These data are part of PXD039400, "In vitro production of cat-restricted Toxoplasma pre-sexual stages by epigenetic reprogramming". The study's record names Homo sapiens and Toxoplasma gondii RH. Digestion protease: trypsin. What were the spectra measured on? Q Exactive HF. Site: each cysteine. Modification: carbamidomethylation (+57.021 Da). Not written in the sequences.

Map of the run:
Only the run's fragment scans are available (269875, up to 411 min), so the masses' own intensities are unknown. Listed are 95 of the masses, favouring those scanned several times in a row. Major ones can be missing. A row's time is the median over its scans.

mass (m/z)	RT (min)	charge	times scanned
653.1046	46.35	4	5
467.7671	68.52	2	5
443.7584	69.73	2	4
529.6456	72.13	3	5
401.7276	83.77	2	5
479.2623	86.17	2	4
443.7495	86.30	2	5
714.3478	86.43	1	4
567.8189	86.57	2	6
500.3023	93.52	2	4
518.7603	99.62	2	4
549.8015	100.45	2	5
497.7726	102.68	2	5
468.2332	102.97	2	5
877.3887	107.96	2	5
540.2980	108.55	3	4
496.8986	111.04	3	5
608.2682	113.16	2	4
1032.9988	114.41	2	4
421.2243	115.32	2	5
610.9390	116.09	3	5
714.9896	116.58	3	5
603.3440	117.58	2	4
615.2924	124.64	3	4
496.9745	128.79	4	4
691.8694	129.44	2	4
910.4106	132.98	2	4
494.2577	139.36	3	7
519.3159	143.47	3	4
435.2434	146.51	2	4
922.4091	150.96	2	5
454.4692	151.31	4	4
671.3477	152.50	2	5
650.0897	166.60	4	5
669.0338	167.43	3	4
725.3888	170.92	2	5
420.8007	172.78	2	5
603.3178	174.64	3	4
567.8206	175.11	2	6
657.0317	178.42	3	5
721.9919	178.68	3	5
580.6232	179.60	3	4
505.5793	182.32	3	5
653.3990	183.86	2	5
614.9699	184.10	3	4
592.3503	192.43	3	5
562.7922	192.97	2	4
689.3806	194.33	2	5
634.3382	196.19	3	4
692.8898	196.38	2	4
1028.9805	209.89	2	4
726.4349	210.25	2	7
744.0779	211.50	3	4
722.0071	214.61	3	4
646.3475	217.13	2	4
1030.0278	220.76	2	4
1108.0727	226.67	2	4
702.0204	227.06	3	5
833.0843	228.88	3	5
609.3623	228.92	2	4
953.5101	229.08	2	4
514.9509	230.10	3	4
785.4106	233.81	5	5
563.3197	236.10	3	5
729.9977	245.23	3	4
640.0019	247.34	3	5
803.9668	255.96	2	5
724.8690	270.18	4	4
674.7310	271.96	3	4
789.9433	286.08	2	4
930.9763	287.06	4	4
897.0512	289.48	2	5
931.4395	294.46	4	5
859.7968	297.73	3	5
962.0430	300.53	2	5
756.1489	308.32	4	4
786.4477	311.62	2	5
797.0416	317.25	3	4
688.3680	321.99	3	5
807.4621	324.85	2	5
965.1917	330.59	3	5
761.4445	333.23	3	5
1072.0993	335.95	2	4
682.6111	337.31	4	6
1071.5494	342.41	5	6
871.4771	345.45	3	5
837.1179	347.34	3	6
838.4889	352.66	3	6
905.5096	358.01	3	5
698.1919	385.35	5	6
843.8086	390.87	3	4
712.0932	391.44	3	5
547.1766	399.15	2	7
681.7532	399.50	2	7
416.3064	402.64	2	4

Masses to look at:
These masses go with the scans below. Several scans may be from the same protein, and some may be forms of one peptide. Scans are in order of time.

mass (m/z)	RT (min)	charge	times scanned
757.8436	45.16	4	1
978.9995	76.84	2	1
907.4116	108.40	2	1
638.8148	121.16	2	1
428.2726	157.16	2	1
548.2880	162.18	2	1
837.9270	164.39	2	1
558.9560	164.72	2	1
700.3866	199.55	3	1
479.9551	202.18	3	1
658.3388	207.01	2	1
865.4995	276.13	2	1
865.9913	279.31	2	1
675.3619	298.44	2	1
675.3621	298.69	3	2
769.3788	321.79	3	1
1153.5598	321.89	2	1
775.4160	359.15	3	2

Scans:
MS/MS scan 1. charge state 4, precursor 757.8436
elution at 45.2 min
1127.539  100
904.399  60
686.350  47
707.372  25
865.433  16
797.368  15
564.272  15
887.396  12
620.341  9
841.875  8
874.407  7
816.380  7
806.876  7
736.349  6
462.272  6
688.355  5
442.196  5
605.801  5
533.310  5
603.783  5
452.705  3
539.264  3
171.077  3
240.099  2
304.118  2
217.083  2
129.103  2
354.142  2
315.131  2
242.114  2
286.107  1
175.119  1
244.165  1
What each peak is:
- 171.077: b2-18
- 175.119: y1
- 286.107: b3-18
- 304.118: b3
- 462.272: y4
- 533.310: y5
- 620.341: y6
- 707.372: y7
- 865.433: y9
Peptide call: STDPPTCPKPSHHASSASCASSASSASSLR
Estimated confidence: 0.60
Could also be: none in contention

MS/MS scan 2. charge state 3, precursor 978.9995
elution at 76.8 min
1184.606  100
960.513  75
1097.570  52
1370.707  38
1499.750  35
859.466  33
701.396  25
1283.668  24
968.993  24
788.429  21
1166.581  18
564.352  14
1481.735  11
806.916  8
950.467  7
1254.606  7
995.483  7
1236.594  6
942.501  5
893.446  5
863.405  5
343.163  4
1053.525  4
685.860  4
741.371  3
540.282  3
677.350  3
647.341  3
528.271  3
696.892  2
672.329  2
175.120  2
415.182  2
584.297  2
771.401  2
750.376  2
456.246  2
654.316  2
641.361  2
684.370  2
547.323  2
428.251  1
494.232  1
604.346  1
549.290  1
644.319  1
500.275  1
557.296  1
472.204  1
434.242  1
What each peak is: none made
Peptide call: no reliable match
Some peaks fit a peptide that may have been co-isolated: GLGDIESVSHTASPGSSVVR (2+), giving y1 175.120, b4 343.163, b5 456.246, y5 547.323, y6 604.346, y7 701.396, y8 788.429, y9 859.466, y10 960.513, b10 995.483, y11 1097.570, y12 1184.606, y13 1283.668, y14 1370.707, y15 1499.750

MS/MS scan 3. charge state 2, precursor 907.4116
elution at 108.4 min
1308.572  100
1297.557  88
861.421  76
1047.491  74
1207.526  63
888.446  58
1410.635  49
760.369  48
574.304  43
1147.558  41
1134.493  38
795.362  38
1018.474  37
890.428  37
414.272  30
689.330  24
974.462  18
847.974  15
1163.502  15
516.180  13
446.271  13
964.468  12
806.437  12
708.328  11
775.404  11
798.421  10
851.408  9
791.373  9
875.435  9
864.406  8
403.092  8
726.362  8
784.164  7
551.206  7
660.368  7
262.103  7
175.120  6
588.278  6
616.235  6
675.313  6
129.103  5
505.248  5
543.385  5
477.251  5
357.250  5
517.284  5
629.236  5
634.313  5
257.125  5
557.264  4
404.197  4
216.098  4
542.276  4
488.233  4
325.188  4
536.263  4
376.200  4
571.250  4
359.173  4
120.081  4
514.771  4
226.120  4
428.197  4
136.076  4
What each peak is:
- 120.081: imm F
- 136.076: imm Y
- 175.120: y1
- 257.125: b4
- 376.200: a5
- 404.197: b5
- 446.271: y4
- 517.284: b6
- 660.368: y6
- 775.404: y7
- 795.362: b8
- 890.428: y8
- 1134.493: y10
- 1297.557: y11
- 1410.635: y12
Peptide call: AGGAFLYDEDDVDATVR
Estimated confidence: 0.90
Could also be: none in contention
Probable co-eluting peptide: AATNFTCWTADCPAVK (2+), giving y4 414.272, y5 574.304, y6 689.330, y7 760.369, y8 861.421, y9 1047.491, y10 1207.526, y11 1308.572

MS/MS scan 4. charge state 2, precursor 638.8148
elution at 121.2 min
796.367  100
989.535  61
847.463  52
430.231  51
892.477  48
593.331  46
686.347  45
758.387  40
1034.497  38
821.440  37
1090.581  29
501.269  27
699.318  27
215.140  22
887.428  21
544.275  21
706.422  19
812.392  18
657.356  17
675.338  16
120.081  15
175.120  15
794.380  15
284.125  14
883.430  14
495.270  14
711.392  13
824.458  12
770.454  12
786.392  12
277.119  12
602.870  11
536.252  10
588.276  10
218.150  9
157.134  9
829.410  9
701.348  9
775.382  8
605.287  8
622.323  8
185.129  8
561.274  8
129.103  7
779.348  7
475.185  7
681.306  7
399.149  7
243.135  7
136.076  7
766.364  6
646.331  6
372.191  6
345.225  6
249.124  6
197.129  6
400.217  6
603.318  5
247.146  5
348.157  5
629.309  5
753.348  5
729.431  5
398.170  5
What each peak is:
- 120.081: imm F
- 129.103: y1-18
- 215.140: a2
- 218.150: y2
- 243.135: b2
- 284.125: APD internal
- 348.157: FEA internal
- 372.191: b3-18
- 430.231: y4
- 501.269: y5
- 758.387: y7
- 887.428: y8
- 1034.497: y9
Peptide call: EIFEAWAPDAK
Estimated confidence: 0.99
Could also be: none in contention
Probable co-eluting peptide: AITPADLPTTFK (2+), giving b2 185.129, y5 593.331, y7 821.440, y8 892.477, y9 989.535, y10 1090.581

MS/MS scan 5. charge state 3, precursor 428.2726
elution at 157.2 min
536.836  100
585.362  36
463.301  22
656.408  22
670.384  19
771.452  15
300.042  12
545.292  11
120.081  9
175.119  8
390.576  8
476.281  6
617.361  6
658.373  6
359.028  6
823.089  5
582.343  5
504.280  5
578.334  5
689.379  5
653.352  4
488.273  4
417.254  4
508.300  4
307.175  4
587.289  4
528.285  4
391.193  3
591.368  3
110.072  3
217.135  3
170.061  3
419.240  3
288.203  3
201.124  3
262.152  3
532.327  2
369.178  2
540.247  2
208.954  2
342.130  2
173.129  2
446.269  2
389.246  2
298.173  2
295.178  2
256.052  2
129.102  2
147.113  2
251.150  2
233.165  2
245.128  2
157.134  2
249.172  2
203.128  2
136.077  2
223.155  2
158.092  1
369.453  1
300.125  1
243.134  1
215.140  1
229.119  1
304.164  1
What each peak is:
- 120.081: imm F
- 158.092: y1-17
- 175.119: y1
- 215.140: TL internal
- 217.135: PF-28 internal
- 245.128: PF internal
- 288.203: y2
- 390.576: y10^3+
- 446.269: y4
- 463.301: y8^2+
- 536.836: y9^2+
- 585.362: y10^2+
- 656.408: y6
Peptide call: LPFIRPLGTLR
Estimated confidence: 0.99
Could also be: none in contention

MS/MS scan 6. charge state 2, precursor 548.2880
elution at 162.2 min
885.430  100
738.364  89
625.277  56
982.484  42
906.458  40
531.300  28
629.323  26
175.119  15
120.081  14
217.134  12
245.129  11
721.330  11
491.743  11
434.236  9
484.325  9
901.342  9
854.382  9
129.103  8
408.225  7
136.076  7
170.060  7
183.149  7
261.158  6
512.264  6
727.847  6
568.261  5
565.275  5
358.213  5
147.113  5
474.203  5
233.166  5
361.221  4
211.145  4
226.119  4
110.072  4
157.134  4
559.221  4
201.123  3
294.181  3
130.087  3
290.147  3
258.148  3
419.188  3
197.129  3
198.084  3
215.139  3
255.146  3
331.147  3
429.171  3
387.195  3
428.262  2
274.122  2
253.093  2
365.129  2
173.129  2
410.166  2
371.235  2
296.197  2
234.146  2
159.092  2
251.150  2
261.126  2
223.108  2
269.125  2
What each peak is:
- 120.081: imm F
- 129.103: y1-18
- 130.087: y1-17
- 147.113: y1
- 183.149: a2
- 211.145: b2
- 217.134: PF-28 internal
- 245.129: PF internal
- 261.158: y2
- 358.213: b3
- 365.129: GCF internal
- 408.225: y3
- 491.743: y8^2+
- 568.261: y4
- 625.277: y5
- 721.330: y6-17
- 738.364: y6
- 885.430: y7
- 982.484: y8
Peptide call: LPFLGCFNK
Estimated confidence: 0.99
Could also be: none in contention

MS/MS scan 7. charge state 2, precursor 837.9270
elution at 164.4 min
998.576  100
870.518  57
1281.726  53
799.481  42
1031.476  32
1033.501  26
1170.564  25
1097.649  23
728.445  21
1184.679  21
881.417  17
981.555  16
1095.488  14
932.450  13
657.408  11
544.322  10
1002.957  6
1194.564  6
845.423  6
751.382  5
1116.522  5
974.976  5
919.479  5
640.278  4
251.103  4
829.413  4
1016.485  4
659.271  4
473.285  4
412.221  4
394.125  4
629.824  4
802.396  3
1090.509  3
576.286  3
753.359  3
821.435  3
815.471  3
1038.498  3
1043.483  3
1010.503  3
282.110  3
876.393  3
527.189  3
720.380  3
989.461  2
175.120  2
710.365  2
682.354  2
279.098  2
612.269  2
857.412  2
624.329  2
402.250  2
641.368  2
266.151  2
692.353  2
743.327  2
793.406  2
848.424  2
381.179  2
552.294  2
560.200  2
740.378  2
What each peak is:
- 175.120: y1
- 251.103: a2
- 279.098: b2
- 394.125: b3
- 402.250: y4
- 412.221: PSVQ internal
- 473.285: y5
- 544.322: y6
- 560.200: b5-18
- 641.368: y14^2+
- 657.408: y7
- 659.271: b6-18
- 728.445: y8
- 799.481: y9
- 829.413: parent-17^2+
- 870.518: y10
- 981.555: y11-17
- 998.576: y11
- 1097.649: y12
- 1184.679: y13
- 1281.726: y14
Peptide call: DYDPSVQAAALAAAVGR
Estimated confidence: 0.99
Could also be: none in contention

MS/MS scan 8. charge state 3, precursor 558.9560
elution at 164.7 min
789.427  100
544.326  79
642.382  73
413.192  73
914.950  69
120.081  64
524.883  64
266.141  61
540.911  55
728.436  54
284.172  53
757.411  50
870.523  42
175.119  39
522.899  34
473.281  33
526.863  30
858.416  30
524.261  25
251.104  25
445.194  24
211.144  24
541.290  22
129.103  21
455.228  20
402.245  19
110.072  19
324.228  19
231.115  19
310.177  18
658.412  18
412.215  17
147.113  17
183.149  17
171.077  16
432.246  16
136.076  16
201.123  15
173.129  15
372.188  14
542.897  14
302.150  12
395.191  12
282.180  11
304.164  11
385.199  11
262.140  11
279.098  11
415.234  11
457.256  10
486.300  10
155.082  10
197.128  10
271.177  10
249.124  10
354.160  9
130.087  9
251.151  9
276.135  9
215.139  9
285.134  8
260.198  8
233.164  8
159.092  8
The same neutral mass as scan 7, in a different charge state and at about the same time. The peaks in common include that scan's b2, y1, y4, y5, y6, y8 and y10.
What each peak is:
- 136.076: imm Y
- 175.119: y1
- 251.104: a2
- 279.098: b2
- 402.245: y4
- 473.281: y5
- 544.326: y6
- 728.436: y8
- 870.523: y10
Peptide call: DYDPSVQAAALAAAVGR
Estimated confidence: 0.90
Could also be: none in contention

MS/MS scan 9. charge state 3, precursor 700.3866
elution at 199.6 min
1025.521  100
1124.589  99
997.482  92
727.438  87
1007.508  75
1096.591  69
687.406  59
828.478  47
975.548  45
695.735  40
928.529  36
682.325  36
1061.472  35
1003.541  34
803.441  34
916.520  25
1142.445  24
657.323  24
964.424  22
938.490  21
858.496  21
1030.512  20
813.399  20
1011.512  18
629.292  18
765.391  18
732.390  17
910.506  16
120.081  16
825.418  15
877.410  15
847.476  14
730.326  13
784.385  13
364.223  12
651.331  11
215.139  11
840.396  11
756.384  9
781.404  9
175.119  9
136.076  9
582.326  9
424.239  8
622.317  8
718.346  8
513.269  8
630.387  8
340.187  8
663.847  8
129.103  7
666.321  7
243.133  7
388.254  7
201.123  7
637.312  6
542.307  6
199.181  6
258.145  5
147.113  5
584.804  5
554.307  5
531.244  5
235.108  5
What each peak is:
- 120.081: imm F
- 129.103: y1-18
- 147.113: y1
- 201.123: LS internal
- 215.139: a2
- 243.133: b2
- 258.145: y2-17
- 340.187: PEI internal
- 364.223: y6^2+
- 388.254: y3
- 513.269: b9^2+
- 630.387: y5
- 657.323: b5
- 727.438: y6
- 825.418: b7
- 828.478: y7
- 938.490: b8
- 975.548: y8
- 1007.508: b9-18
- 1025.521: b9
- 1124.589: b10
Peptide call: LEEERPALSVFTPEILQK
Estimated confidence: 0.99
Could also be: none in contention

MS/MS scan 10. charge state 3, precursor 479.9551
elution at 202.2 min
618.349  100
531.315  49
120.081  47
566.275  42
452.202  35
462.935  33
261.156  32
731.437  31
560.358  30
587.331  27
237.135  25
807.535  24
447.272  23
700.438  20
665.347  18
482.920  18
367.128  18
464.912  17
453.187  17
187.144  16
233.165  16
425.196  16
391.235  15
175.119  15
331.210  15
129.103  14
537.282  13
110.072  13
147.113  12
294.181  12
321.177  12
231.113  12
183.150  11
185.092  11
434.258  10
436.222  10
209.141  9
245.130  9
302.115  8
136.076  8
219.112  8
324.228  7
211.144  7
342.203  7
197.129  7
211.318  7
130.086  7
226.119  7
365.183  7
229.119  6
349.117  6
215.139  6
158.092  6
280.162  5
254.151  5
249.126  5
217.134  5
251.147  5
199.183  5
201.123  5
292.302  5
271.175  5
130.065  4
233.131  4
What each peak is:
- 110.072: imm H
- 120.081: imm F
- 129.103: y1-18
- 130.086: y1-17
- 147.113: y1
- 209.141: a2
- 237.135: b2
- 321.177: y3
- 324.228: PIL internal
- 434.258: y4
- 447.272: b4
- 531.315: y5
- 560.358: b5
- 618.349: y6
- 731.437: y7
Peptide call: HVPILFLSPLSSK
Estimated confidence: 0.99
Could also be: none in contention

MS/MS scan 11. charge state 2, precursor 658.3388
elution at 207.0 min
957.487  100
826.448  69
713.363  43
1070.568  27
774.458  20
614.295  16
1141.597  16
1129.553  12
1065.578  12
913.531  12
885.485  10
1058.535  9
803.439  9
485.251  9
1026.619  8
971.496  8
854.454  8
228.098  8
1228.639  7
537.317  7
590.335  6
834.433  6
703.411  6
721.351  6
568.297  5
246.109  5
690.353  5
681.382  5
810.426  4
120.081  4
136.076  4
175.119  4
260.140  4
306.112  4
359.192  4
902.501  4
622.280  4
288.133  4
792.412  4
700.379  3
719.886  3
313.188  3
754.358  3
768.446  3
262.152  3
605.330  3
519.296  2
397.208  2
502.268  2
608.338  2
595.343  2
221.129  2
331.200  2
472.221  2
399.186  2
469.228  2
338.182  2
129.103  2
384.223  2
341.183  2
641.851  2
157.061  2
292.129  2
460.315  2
What each peak is:
- 120.081: imm F
- 136.076: imm Y
- 157.061: b2-18
- 175.119: y1
- 228.098: b3-18
- 246.109: b3
- 331.200: a4
- 338.182: y2
- 341.183: b4-18
- 359.192: b4
- 472.221: b5-18
- 485.251: y3
- 614.295: y4
- 713.363: y5
- 826.448: y6
- 957.487: y7
- 1070.568: y8
- 1228.639: y10
Peptide call: SSALMLVEFYR
Estimated confidence: 0.99
Could also be: none in contention
Probable co-eluting peptide: SM(ox)ALLPLVASHLVASSDSR (3+), giving y2 262.152, b3 306.112, y6 622.280, y7 721.351, y8 834.433, y9 971.496

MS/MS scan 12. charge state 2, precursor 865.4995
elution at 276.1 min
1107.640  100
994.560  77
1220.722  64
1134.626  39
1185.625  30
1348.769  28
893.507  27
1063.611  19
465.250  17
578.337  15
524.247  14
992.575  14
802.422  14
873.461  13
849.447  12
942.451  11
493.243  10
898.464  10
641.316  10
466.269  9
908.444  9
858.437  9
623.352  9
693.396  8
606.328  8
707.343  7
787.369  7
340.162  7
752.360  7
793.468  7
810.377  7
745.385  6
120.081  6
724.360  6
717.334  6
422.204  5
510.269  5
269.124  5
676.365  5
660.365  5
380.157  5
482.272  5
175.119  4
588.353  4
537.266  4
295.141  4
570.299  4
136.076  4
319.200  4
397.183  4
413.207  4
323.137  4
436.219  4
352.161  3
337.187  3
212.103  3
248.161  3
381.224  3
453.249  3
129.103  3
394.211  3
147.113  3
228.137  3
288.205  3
What each peak is:
- 120.081: imm F
- 129.103: y1-18
- 147.113: y1
- 212.103: PN internal
- 228.137: LN internal
- 248.161: y2
- 269.124: GPN internal
- 319.200: y3
- 340.162: PNGA internal
- 422.204: b5-17
- 453.249: PNGAI internal
- 466.269: y4
- 482.272: a6
- 493.243: b6-17
- 510.269: b6
- 606.328: b7-17
- 623.352: b7
- 676.365: y6-17
- 693.396: y6
- 893.507: y8
- 994.560: y9
- 1107.640: y10
- 1134.626: b12-17
- 1220.722: y11
- 1348.769: y13
Peptide call: LGPNGAILTSLNLFATK
Estimated confidence: 0.99
Could also be: none in contention

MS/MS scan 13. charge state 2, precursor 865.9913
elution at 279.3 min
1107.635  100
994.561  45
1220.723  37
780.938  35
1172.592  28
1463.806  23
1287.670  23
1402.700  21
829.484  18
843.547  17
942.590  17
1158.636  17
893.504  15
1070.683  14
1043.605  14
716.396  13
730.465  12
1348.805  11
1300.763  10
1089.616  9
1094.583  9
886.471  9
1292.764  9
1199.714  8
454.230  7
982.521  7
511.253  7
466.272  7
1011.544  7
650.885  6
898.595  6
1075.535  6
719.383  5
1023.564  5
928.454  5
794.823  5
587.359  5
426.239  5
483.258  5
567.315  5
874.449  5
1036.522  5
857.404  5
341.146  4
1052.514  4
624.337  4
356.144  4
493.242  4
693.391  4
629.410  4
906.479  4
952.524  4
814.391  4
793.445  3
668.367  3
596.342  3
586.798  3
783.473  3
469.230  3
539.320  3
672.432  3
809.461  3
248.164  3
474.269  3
Against scan 12, the neutral mass is about 0.98 Da heavier. Recurring here: that scan's y2, y4, y6, y8, y9, y10 and y11. Shifted by that mass: that scan's b6 to 511.253, b7 to 624.337.
What each peak is:
- 248.164: y2
- 341.146: PN(deam)GA internal
- 454.230: PN(deam)GAI internal
- 466.272: y4
- 483.258: a6
- 493.242: b6-18
- 511.253: b6
- 567.315: PN(deam)GAIL internal
- 596.342: a7
- 624.337: b7
- 693.391: y6
- 780.938: y15^2+
- 809.461: y16^2+
- 893.504: y8
- 994.561: y9
- 1089.616: y10-18
- 1107.635: y10
- 1220.723: y11
- 1348.805: y13
- 1463.806: y14
Peptide call: LGPN(deam)GAILTSLNLFATK
Estimated confidence: 0.98
Could also be: none in contention

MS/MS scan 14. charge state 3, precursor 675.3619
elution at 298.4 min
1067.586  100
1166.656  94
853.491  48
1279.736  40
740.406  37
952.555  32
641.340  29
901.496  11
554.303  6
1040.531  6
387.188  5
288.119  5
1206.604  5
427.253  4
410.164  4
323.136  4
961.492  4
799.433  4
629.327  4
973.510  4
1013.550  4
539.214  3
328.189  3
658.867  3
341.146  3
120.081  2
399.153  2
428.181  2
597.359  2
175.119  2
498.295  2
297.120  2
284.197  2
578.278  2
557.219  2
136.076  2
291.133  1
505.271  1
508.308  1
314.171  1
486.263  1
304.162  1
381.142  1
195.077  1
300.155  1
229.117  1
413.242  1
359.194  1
What each peak is:
- 175.119: y1
- 284.197: AVI internal
- 288.119: SEA internal
- 300.155: EAV internal
- 304.162: y2
- 314.171: VDV internal
- 328.189: IVD internal
- 341.146: b3-18
- 387.188: SEAV internal
- 413.242: EAVI internal
- 427.253: y7^2+
- 428.181: b4-18
- 554.303: y4
- 557.219: b5-18
- 641.340: y5
- 740.406: y6
- 853.491: y7
- 952.555: y8
- 1067.586: y9
- 1166.656: y10
- 1279.736: y11
Peptide call: ETQSEAVIVDVLVSHLER
Estimated confidence: 0.99
Could also be: none in contention

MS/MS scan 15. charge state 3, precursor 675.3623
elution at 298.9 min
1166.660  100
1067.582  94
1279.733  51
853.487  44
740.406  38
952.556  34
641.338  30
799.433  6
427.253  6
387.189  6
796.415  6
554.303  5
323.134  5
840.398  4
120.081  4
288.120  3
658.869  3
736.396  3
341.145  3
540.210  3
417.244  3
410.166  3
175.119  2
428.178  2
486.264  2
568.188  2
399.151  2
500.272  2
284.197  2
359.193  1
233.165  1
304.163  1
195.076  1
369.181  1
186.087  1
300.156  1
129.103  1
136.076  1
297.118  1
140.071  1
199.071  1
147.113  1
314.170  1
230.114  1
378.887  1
Same precursor as scan 14. Shared peaks include scan 14's y5, y6, y7, y7^2+, y8, y9, y10 and y11.
What each peak is:
- 175.119: y1
- 230.114: TQ internal
- 284.197: AVI internal
- 288.120: SEA internal
- 300.156: EAV internal
- 304.163: y2
- 314.170: VDV internal
- 341.145: b3-18
- 387.189: SEAV internal
- 417.244: y3
- 427.253: y7^2+
- 428.178: b4-18
- 554.303: y4
- 641.338: y5
- 740.406: y6
- 840.398: b8-18
- 853.487: y7
- 952.556: y8
- 1067.582: y9
- 1166.660: y10
- 1279.733: y11
Peptide call: ETQSEAVIVDVLVSHLER
Estimated confidence: 0.99
Could also be: none in contention

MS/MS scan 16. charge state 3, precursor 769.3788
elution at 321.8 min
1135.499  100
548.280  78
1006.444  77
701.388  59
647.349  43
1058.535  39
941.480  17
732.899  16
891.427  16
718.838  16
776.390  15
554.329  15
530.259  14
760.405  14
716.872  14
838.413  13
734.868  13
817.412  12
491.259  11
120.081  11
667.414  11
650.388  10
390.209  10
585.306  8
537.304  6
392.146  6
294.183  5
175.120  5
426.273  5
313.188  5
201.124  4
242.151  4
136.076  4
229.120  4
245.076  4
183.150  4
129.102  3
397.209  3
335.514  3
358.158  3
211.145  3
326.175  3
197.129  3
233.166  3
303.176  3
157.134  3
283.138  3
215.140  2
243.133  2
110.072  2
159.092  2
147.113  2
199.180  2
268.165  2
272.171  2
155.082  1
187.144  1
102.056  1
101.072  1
What each peak is:
- 101.072: a1
- 102.056: imm E
- 120.081: imm F
- 175.120: y1
- 201.124: DI-28 internal
- 215.140: IE-28 internal
- 229.120: DI internal
- 242.151: LQ internal
- 243.133: IE internal
- 245.076: ED internal
- 303.176: y3
- 313.188: b3
- 390.209: y4
- 392.146: FED internal
- 426.273: b4
- 491.259: y5
- 537.304: b5-17
- 548.280: y6
- 554.329: b5
- 647.349: y7
- 650.388: b6-17
- 667.414: b6
- 776.390: y8
- 891.427: y9
- 1006.444: y10
- 1135.499: y11
Peptide call: QALLQIFEDIEDDEVGTSAGR
Estimated confidence: 0.99
Could also be: none in contention

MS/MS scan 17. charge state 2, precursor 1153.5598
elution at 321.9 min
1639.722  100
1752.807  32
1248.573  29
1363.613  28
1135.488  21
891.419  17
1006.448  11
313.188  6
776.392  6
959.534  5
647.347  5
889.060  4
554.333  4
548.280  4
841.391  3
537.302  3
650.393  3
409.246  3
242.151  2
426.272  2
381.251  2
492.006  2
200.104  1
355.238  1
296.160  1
Same neutral mass as scan 16, in a different charge state and at about the same time. Shared peaks include scan 16's b4, b5, y6, y7, y8, y9, y10 and y11.
What each peak is:
- 200.104: b2
- 242.151: LQ internal
- 296.160: b3-17
- 313.188: b3
- 409.246: b4-17
- 426.272: b4
- 537.302: b5-17
- 548.280: y6
- 554.333: b5
- 647.347: y7
- 650.393: b6-17
- 776.392: y8
- 891.419: y9
- 1006.448: y10
- 1135.488: y11
- 1248.573: y12
- 1363.613: y13
- 1639.722: y15
- 1752.807: y16
Peptide call: QALLQIFEDIEDDEVGTSAGR
Estimated confidence: 0.99
Could also be: none in contention

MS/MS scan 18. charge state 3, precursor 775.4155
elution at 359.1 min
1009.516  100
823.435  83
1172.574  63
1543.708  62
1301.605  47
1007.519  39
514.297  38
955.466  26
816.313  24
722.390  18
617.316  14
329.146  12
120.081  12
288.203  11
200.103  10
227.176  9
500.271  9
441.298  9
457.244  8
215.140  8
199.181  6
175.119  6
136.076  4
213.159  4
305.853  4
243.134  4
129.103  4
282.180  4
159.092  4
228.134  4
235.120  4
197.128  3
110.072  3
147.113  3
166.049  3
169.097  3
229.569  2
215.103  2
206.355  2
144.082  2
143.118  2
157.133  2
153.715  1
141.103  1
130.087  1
What each peak is:
- 110.072: imm H
- 136.076: imm Y
- 159.092: imm W
- 175.119: y1
- 199.181: LL-28 internal
- 200.103: b2
- 215.140: EL-28 internal
- 227.176: LL internal
- 235.120: HP internal
- 243.134: EL internal
- 288.203: y2
- 329.146: b3
- 514.297: y4
- 722.390: y6
- 823.435: y7
- 1009.516: y8
- 1172.574: y9
- 1301.605: y10
Peptide call: AQELLLILEEYWTAHPEIR
Estimated confidence: 0.99
Could also be: none in contention

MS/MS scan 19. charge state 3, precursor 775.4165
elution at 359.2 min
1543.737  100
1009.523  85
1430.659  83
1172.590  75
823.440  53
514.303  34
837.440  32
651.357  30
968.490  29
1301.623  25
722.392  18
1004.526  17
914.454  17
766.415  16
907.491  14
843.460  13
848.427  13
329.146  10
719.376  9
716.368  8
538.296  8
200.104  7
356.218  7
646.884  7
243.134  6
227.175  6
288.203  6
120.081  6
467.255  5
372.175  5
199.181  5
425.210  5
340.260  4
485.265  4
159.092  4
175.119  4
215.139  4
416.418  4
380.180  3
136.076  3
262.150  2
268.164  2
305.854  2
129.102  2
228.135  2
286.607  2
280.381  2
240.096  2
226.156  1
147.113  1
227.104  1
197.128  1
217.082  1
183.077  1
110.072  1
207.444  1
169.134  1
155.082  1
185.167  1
The same precursor as scan 18 and at about the same time. Recurring here: scan 18's y1, y2, y4, y6, y7, y8, y9 and y10.
What each peak is:
- 110.072: imm H
- 136.076: imm Y
- 159.092: imm W
- 175.119: y1
- 183.077: b2-17
- 199.181: LL-28 internal
- 200.104: b2
- 215.139: EL-28 internal
- 227.104: PE internal
- 227.175: LL internal
- 243.134: EL internal
- 288.203: y2
- 329.146: b3
- 340.260: LLL internal
- 356.218: ELL internal
- 372.175: LEE internal
- 514.303: y4
- 651.357: y5
- 722.392: y6
- 823.440: y7
- 1009.523: y8
- 1172.590: y9
- 1301.623: y10
- 1430.659: y11
- 1543.737: y12
Peptide call: AQELLLILEEYWTAHPEIR
Estimated confidence: 0.99
Could also be: none in contention

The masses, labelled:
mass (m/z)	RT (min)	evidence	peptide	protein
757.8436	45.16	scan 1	STDPPTCPKPSHHASSASCASSASSASSLR (uncertain)	Cleavage and polyadenylation specificity factor, putative (V4ZDX5), if the peptide is right
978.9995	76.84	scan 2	unknown	-
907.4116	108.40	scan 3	AGGAFLYDEDDVDATVR	Cleavage and polyadenylation specificity factor, putative (V4ZDX5)
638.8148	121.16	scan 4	EIFEAWAPDAK	Cleavage and polyadenylation specificity factor, putative (V4ZDX5)
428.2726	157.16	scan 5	LPFIRPLGTLR	Cleavage and polyadenylation specificity factor, putative (V4ZDX5)
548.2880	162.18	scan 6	LPFLGCFNK	GPN-loop GTPase (A0A7J6KA25)
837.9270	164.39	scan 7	DYDPSVQAAALAAAVGR	GPN-loop GTPase (A0A7J6KA25)
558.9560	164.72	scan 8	DYDPSVQAAALAAAVGR	GPN-loop GTPase (A0A7J6KA25)
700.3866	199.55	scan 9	LEEERPALSVFTPEILQK	Cleavage and polyadenylation specificity factor, putative (V4ZDX5)
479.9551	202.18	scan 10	HVPILFLSPLSSK	Cleavage and polyadenylation specificity factor, putative (V4ZDX5)
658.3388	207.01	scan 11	SSALMLVEFYR	GPN-loop GTPase (A0A7J6KA25)
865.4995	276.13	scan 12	LGPNGAILTSLNLFATK	GPN-loop GTPase (A0A7J6KA25)
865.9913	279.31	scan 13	LGPN(deam)GAILTSLNLFATK	GPN-loop GTPase (A0A7J6KA25)
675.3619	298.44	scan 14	ETQSEAVIVDVLVSHLER	Cleavage and polyadenylation specificity factor, putative (V4ZDX5)
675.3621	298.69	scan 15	ETQSEAVIVDVLVSHLER	Cleavage and polyadenylation specificity factor, putative (V4ZDX5)
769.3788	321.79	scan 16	QALLQIFEDIEDDEVGTSAGR	Cleavage and polyadenylation specificity factor, putative (V4ZDX5)
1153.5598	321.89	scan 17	QALLQIFEDIEDDEVGTSAGR	Cleavage and polyadenylation specificity factor, putative (V4ZDX5)
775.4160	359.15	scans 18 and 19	AQELLLILEEYWTAHPEIR	Cleavage and polyadenylation specificity factor, putative (V4ZDX5)

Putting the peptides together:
- Scans 3, 4, 5, 9, 10, 14, 15, 16, 17, 18 and 19: 8 peptides of Cleavage and polyadenylation specificity factor, putative (BN1205_032680, V4ZDX5, Toxoplasma gondii). These scans cover residues 238-254, 367-398, 465-475, 556-573, 720-751 and 909-926 of its 1073 residues. Scan 1 may belong here too.
- Scans 6, 7, 8, 11, 12 and 13: 4 peptides of GPN-loop GTPase (TGRH88_026300, A0A7J6KA25, Toxoplasma gondii). These scans cover residues 139-155, 236-244, 280-290 and 352-368 of its 429 residues.